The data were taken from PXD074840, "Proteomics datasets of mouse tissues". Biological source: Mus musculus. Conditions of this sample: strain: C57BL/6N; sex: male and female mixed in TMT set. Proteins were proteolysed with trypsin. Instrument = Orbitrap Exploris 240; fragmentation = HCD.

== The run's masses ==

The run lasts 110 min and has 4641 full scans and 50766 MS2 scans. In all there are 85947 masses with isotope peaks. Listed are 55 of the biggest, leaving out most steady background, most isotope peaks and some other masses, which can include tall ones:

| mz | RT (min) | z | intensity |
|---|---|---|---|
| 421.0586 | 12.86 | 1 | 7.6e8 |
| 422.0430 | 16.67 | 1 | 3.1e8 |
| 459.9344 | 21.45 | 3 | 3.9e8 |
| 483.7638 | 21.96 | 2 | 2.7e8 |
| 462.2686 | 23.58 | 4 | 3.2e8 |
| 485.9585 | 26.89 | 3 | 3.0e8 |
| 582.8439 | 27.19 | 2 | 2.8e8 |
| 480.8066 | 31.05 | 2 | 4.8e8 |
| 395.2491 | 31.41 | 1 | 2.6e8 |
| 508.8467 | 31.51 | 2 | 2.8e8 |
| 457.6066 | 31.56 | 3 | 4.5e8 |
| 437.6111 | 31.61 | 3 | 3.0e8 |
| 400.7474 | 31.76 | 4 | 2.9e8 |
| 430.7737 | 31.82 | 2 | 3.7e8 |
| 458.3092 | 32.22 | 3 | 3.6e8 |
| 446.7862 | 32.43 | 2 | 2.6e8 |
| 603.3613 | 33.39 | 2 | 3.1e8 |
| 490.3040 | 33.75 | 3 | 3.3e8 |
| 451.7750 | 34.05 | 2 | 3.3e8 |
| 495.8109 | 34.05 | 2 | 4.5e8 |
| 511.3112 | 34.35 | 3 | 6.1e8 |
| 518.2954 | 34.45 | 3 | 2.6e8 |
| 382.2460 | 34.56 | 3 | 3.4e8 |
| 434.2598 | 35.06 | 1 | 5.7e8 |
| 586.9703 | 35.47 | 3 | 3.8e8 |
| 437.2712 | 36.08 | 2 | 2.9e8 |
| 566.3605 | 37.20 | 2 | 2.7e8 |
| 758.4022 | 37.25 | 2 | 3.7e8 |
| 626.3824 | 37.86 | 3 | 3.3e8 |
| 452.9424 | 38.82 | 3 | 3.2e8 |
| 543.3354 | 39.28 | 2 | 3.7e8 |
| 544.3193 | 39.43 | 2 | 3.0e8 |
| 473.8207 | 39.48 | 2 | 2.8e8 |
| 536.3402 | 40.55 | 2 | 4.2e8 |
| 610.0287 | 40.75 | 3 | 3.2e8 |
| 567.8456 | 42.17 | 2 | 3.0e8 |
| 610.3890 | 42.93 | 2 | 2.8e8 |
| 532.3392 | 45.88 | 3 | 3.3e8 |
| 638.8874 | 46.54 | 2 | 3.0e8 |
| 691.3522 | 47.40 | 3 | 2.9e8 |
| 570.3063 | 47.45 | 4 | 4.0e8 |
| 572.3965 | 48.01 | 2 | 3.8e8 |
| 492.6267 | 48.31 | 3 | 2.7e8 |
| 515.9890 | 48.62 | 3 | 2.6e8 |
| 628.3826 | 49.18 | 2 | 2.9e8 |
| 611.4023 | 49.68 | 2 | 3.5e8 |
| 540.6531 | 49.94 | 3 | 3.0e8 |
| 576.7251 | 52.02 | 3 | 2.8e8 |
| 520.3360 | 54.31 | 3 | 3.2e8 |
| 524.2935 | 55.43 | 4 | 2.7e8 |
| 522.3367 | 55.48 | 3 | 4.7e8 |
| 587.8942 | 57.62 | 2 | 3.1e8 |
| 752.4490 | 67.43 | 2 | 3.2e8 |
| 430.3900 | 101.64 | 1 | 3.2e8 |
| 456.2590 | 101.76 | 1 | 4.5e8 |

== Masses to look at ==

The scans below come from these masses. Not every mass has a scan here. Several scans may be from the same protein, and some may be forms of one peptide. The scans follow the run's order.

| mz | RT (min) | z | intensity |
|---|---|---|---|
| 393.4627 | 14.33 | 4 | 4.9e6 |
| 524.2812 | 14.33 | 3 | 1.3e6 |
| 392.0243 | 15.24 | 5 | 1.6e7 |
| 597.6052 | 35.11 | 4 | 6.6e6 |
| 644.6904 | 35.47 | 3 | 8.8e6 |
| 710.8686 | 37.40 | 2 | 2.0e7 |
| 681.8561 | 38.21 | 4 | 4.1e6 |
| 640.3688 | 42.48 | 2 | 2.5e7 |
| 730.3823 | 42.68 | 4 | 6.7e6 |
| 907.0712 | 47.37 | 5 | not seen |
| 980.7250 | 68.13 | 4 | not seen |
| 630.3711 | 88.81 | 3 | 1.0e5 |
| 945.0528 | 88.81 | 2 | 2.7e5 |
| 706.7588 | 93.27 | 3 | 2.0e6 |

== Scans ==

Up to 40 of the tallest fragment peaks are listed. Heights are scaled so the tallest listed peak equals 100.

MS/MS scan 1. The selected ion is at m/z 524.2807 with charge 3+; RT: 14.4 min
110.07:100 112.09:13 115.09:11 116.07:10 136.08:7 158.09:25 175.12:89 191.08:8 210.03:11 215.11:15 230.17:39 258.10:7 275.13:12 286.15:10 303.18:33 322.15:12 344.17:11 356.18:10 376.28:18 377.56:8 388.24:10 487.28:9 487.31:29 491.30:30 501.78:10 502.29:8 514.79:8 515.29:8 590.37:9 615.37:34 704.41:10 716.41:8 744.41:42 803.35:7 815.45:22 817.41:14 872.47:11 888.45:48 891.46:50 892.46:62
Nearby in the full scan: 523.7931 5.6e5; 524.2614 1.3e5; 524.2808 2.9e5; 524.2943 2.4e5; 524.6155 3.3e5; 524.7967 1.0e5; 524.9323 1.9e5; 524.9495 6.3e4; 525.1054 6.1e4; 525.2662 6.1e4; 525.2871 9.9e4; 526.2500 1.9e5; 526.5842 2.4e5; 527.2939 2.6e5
Candidates, best first:
#1 HHVLHDQNVDK(+229.16) 0.99
Peak annotations:
376.28: y1
491.30: y2
590.37: y3
704.41: y4
275.13: b2
487.28: b4
815.45: y5-17
356.18: b3-18
110.07: imm(H)
230.17: intact tag

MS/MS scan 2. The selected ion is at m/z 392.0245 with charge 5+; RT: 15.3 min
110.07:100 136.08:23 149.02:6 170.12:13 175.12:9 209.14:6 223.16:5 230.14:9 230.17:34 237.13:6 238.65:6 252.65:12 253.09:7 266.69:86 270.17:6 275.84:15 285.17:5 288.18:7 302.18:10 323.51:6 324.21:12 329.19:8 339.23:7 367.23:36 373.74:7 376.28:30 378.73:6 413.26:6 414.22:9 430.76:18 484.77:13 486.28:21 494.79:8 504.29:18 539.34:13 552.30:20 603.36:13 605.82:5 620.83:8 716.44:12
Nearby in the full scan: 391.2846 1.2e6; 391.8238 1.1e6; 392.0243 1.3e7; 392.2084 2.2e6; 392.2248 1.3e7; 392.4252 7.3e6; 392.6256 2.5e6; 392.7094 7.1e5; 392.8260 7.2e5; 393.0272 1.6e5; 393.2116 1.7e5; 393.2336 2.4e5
Candidates, best first:
#1 (+229.16)-HHVLHDQNVDK(+229.16)R 0.99
Peak annotations:
175.12: y1
266.69: y2^2
324.21: y3^2
373.74: y4^2
430.76: y5^2
494.79: y6^2
552.30: y7^2
620.83: y8^2
414.22: y8^3
367.23: b1
504.29: b2
252.65: b2^2
603.36: b3
302.18: b3^2
716.44: b4
285.17: b5^3
484.77: b6^2
323.51: b6^3
605.82: b8^2
486.28: b2-18
339.23: a1
209.14: internal HV-28
237.13: internal HV
253.09: internal HD
110.07: imm(H)
230.17: intact tag

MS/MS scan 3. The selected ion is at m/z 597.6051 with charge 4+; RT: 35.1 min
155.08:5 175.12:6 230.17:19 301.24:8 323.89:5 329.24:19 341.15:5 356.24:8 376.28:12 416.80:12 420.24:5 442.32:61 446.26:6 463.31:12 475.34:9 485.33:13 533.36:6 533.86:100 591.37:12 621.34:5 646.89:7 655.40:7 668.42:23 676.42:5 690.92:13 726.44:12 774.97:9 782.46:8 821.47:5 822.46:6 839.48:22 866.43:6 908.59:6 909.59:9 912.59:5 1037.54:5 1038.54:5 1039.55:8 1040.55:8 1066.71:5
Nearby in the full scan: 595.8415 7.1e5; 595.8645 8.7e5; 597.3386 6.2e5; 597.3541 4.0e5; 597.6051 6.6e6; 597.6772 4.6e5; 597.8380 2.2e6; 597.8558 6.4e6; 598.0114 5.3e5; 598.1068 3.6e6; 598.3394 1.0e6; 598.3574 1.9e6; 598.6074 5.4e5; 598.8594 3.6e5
Candidates, best first:
#1 (+229.16)-VIPENGPAAQDPHK(+229.16)VK(+229.16) 0.99
Peak annotations:
376.28: y1
475.34: y2
416.80: y3^2
485.33: y4^2
323.89: y4^3
1066.71: y5
533.86: y5^2
356.24: y5^3
591.37: y6^2
655.40: y7^2
690.92: y8^2
726.44: y9^2
774.97: y10^2
329.24: b1
442.32: b2
668.42: b4
782.46: b5
839.48: b6
646.89: y7-17^2
821.47: b6-18
822.46: b6-17
301.24: a1
155.08: internal GP
341.15: internal PEN
230.17: intact tag

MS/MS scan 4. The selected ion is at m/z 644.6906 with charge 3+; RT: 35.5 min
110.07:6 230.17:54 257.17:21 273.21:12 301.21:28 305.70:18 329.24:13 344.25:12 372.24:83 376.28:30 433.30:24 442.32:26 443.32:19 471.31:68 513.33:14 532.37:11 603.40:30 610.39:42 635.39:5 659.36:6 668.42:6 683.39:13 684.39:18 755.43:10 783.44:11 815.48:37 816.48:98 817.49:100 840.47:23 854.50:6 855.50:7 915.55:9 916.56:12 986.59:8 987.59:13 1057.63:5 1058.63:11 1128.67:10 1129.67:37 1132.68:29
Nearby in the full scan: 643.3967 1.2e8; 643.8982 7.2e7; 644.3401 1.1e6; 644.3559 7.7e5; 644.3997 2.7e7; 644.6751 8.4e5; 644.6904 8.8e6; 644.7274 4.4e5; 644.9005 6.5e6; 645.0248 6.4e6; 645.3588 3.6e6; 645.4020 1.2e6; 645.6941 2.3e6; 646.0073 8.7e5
Against scan 3, this peptide measures about 455.34 Da lighter. Shared peaks include that scan's b1, b2, b4 and y1.
Candidates, best first:
#1 (+229.16)-VIPEN(+0.98)GPAAQDPHK(+229.16) 0.99
Peak annotations:
376.28: y1
513.33: y2
257.17: y2^2
610.39: y3
305.70: y3^2
329.24: b1
442.32: b2
668.42: b4
783.44: b5
840.47: b6
110.07: imm(H)
230.17: intact tag

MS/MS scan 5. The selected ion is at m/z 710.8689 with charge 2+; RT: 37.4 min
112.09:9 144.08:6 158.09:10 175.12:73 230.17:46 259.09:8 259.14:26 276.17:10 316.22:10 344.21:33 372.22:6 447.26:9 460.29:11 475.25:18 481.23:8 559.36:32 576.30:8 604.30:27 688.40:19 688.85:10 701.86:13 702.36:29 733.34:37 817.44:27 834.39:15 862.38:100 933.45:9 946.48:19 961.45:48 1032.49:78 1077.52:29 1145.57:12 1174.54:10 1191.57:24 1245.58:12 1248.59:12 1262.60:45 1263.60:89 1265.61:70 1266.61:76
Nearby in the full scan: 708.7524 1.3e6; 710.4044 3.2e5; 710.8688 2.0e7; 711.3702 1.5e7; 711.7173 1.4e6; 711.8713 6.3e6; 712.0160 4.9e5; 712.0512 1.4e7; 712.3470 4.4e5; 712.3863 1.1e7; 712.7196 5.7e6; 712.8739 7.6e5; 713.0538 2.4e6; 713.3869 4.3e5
Candidates, best first:
#1 (+229.16)-NMEEEVAITR 0.99
Peak annotations:
175.12: y1
276.17: y2
460.29: y4
559.36: y5
688.40: y6
817.44: y7
946.48: y8
1077.52: y9
344.21: b1
475.25: b2
604.30: b3
733.34: b4
862.38: b5
961.45: b6
1032.49: b7
1145.57: b8
158.09: y1-17
259.14: y2-17
372.22: y3-17
316.22: a1
447.26: a2
576.30: a3
834.39: a5
933.45: a6
701.86: prec-18^2
702.36: prec-17^2
259.09: internal EE
112.09: imm(R-17)
230.17: intact tag

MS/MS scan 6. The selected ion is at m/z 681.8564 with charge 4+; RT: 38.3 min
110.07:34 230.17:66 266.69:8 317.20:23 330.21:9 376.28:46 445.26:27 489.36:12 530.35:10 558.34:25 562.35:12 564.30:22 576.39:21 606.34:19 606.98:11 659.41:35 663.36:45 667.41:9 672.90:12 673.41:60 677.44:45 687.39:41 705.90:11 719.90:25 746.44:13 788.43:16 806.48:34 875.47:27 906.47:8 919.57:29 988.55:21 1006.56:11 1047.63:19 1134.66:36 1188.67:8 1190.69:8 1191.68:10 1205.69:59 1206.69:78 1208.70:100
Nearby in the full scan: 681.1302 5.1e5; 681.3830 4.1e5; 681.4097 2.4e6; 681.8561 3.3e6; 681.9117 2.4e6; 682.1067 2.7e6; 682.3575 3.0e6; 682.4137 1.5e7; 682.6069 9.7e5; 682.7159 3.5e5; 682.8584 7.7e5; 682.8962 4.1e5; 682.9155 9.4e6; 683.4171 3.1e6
Candidates, best first:
#1 (+229.16)-EK(+229.16)PGPEDNLHDQC(+57.02)SPWK(+229.16) 0.99
Peak annotations:
376.28: y1
562.35: y2
659.41: y3
330.21: y3^2
746.44: y4
906.47: y5
606.34: b7^2
663.36: b8^2
719.90: b9^2
788.43: b10^2
564.30: b11^3
606.98: b12^3
110.07: imm(H)
230.17: intact tag
Probably mixed in: (+229.16)-SQLETSLK(+229.16), 2+, precursor 682.41. Ions: b2 445.26, y2 489.36, b3 558.34, y3 576.39, y4 677.44, b4 687.39, y5 806.48, b6 875.47, y6 919.57, b7 988.55, y7 1047.63

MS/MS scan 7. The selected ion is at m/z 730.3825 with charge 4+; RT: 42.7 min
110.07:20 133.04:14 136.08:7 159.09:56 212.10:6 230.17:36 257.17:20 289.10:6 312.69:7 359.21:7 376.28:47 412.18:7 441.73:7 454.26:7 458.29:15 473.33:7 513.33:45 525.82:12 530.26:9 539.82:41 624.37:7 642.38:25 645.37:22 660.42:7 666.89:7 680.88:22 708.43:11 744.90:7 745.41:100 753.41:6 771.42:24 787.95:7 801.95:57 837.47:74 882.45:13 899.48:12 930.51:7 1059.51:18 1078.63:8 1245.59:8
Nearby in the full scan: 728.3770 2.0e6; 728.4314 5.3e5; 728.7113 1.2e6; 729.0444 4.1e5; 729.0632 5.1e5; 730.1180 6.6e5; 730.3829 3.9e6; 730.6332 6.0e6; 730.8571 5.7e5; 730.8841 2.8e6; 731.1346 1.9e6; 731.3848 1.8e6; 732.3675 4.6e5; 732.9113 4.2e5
Candidates, best first:
#1 (+229.16)-EAQK(+229.16)YPNAELAWC(+57.02)QEEHK(+229.16) 0.99
Peak annotations:
376.28: y1
513.33: y2
257.17: y2^2
642.38: y3
771.42: y4
899.48: y5
1059.51: y6
530.26: y6^2
1245.59: y7
359.21: b1
458.29: b4^2
1078.63: b5
539.82: b5^2
645.37: b7^2
680.88: b8^2
745.41: b9^2
801.95: b10^2
837.47: b11^2
930.51: b12^2
624.37: y3-18
312.69: y3-18^2
753.41: y4-18
882.45: y5-17
441.73: y5-17^2
212.10: internal PN
289.10: internal C(+57.02)Q
412.18: internal PNAE
110.07: imm(H)
133.04: imm(C(cam))
136.08: imm(Y)
159.09: imm(W)
230.17: intact tag

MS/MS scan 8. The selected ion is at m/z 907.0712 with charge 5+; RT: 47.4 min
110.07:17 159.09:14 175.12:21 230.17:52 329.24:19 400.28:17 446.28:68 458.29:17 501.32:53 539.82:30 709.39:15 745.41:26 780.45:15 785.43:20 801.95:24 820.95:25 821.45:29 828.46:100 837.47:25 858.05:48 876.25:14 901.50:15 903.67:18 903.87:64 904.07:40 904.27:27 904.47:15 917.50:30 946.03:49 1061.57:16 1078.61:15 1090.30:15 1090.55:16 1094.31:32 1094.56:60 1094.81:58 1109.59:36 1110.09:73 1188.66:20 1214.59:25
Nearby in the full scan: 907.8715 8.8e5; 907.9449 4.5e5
Relative to scan 7, this peptide measures about 1612.82 Da heavier. The peaks in common include scan 7's b4^2, b5^2, b9^2, b10^2 and b11^2.
Candidates, best first:
#1 (+229.16)-EAQK(+229.16)YPNAELAWC(+57.02)QEEHK(+229.16)NQGYYDYVK(+229.16)PR 0.90
Peak annotations:
175.12: y1
446.28: y5^2
709.39: y13^3
458.29: b4^2
539.82: b5^2
745.41: b9^2
801.95: b10^2
837.47: b11^2
828.46: b11-18^2
903.67: prec-17^5
110.07: imm(H)
159.09: imm(W)
230.17: intact tag
903.87: prec-17^5 13C
904.07: prec-17^5 13C2
904.27: prec-17^5 13C3

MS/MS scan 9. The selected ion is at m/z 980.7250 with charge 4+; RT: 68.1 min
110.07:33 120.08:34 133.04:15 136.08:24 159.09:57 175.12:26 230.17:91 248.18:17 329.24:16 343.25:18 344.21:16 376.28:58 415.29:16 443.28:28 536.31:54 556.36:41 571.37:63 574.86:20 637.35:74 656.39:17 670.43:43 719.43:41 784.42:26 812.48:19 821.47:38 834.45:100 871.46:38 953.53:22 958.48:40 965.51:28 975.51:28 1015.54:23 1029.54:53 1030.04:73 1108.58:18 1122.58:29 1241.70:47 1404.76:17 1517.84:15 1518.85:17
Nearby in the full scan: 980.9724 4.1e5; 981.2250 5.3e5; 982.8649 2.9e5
Candidates, best first:
#1 (+229.16)-ILDVPLC(+57.02)K(+229.16)EDC(+57.02)QQWWEDC(+57.02)QSSFTC(+57.02)K(+229.16) 0.99
Peak annotations:
376.28: y1
536.31: y2
637.35: y3
784.42: y4
871.46: y5
958.48: y6
343.25: b1
571.37: b3
670.43: b4
821.47: b10^2
965.51: b12^2
1029.54: b13^2
1122.58: b14^2
120.08: imm(F)
133.04: imm(C(cam))
159.09: imm(W)
230.17: intact tag
1030.04: b13^2 13C

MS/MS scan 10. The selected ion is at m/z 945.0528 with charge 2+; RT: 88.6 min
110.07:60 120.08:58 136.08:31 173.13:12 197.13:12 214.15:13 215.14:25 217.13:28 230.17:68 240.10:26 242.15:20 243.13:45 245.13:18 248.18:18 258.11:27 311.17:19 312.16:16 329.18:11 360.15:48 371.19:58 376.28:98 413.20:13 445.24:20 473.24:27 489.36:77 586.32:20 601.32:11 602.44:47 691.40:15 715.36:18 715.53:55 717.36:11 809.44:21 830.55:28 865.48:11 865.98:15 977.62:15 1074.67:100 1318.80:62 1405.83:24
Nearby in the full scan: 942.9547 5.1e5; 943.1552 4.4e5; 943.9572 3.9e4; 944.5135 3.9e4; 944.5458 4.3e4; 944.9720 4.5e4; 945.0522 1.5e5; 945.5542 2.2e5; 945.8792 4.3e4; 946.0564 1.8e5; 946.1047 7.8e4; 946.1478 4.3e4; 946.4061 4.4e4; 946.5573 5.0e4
Candidates, best first:
#1 IEQLSPFPFDLLLK(+229.16) 0.99
Peak annotations:
376.28: y1
489.36: y2
602.44: y3
715.53: y4
830.55: y5
977.62: y6
1074.67: y7
1318.80: y9
1405.83: y10
243.13: b2
371.19: b3
215.14: a2
214.15: internal QL-28
217.13: internal PF-28
240.10: internal EQ-18
242.15: internal QL
245.13: internal PF
258.11: internal EQ
311.17: internal QLS-18
329.18: internal QLS
360.15: internal PFD
445.24: internal LSPF
473.24: internal PFDL
586.32: internal PFDLL
717.36: internal PFPFDL
120.08: imm(F)
230.17: intact tag

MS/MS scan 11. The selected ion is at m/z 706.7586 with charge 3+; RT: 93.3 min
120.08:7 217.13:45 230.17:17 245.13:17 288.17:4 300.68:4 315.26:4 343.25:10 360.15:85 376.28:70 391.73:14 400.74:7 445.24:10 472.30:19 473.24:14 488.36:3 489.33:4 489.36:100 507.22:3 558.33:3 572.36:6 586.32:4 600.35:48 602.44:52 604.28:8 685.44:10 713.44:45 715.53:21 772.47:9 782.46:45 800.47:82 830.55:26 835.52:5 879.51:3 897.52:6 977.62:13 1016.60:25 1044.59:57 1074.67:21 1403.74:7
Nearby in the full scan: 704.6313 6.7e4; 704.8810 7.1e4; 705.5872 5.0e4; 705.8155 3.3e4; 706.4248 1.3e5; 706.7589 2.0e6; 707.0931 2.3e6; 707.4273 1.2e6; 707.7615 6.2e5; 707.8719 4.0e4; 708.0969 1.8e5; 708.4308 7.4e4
Relative to scan 10, this peptide measures about 229.16 Da heavier. The peaks in common include scan 10's y1, y2, y3, y4, y5, y6 and y7. Moved by the same mass: that scan's b2 to 472.30, b3 to 600.35.
Candidates, best first:
#1 (+229.16)-IEQLSPFPFDLLLK(+229.16) 0.99
Peak annotations:
376.28: y1
489.36: y2
602.44: y3
715.53: y4
830.55: y5
977.62: y6
1074.67: y7
343.25: b1
472.30: b2
600.35: b3
713.44: b4
800.47: b5
897.52: b6
1044.59: b7
1403.74: b10
782.46: b5-18
879.51: b6-18
315.26: a1
572.36: a3
685.44: a4
772.47: a5
1016.60: a7
217.13: internal PF-28
245.13: internal PF
360.15: internal PFD
445.24: internal LSPF
473.24: internal PFDL
507.22: internal FPFD
586.32: internal PFDLL
604.28: internal PFPFD
120.08: imm(F)
230.17: intact tag

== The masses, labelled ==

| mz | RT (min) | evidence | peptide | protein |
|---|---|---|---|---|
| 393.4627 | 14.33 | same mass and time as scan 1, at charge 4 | HHVLHDQNVDK(+229.16) | Ogdh |
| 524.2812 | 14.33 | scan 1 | HHVLHDQNVDK(+229.16) | Ogdh |
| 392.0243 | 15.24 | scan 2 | (+229.16)-HHVLHDQNVDK(+229.16)R | Ogdh |
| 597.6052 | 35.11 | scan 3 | (+229.16)-VIPENGPAAQDPHK(+229.16)VK(+229.16) | Ogdh |
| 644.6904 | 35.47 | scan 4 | (+229.16)-VIPEN(+0.98)GPAAQDPHK(+229.16) | Ogdh |
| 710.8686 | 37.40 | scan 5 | (+229.16)-NMEEEVAITR | Ogdh |
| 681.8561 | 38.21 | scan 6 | (+229.16)-EK(+229.16)PGPEDNLHDQC(+57.02)SPWK(+229.16) | Folr1 |
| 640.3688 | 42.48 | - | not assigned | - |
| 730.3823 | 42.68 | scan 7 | (+229.16)-EAQK(+229.16)YPNAELAWC(+57.02)QEEHK(+229.16) | Ogdh |
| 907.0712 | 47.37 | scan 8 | (+229.16)-EAQK(+229.16)YPNAELAWC(+57.02)QEEHK(+229.16)NQGYYDYVK(+229.16)PR | Ogdh |
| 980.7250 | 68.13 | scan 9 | (+229.16)-ILDVPLC(+57.02)K(+229.16)EDC(+57.02)QQWWEDC(+57.02)QSSFTC(+57.02)K(+229.16) | Folr1 |
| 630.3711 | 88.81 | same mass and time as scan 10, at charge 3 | IEQLSPFPFDLLLK(+229.16) | Ogdh |
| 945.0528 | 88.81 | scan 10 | IEQLSPFPFDLLLK(+229.16) | Ogdh |
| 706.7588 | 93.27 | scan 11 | (+229.16)-IEQLSPFPFDLLLK(+229.16) | Ogdh |

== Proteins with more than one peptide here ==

- Scans 1, 2, 3, 4, 5, 7, 8, 10 and 11: 8 peptides of 2-oxoglutarate dehydrogenase complex component E1 (Ogdh, Q60597). These scans cover residues 687-698, 884-899 and 920-972 of its 1023 residues.
- Scans 6 and 9: 2 peptides of Folate receptor alpha (Folr1, P35846). These scans cover residues 43-59 and 127-151 of its 255 residues.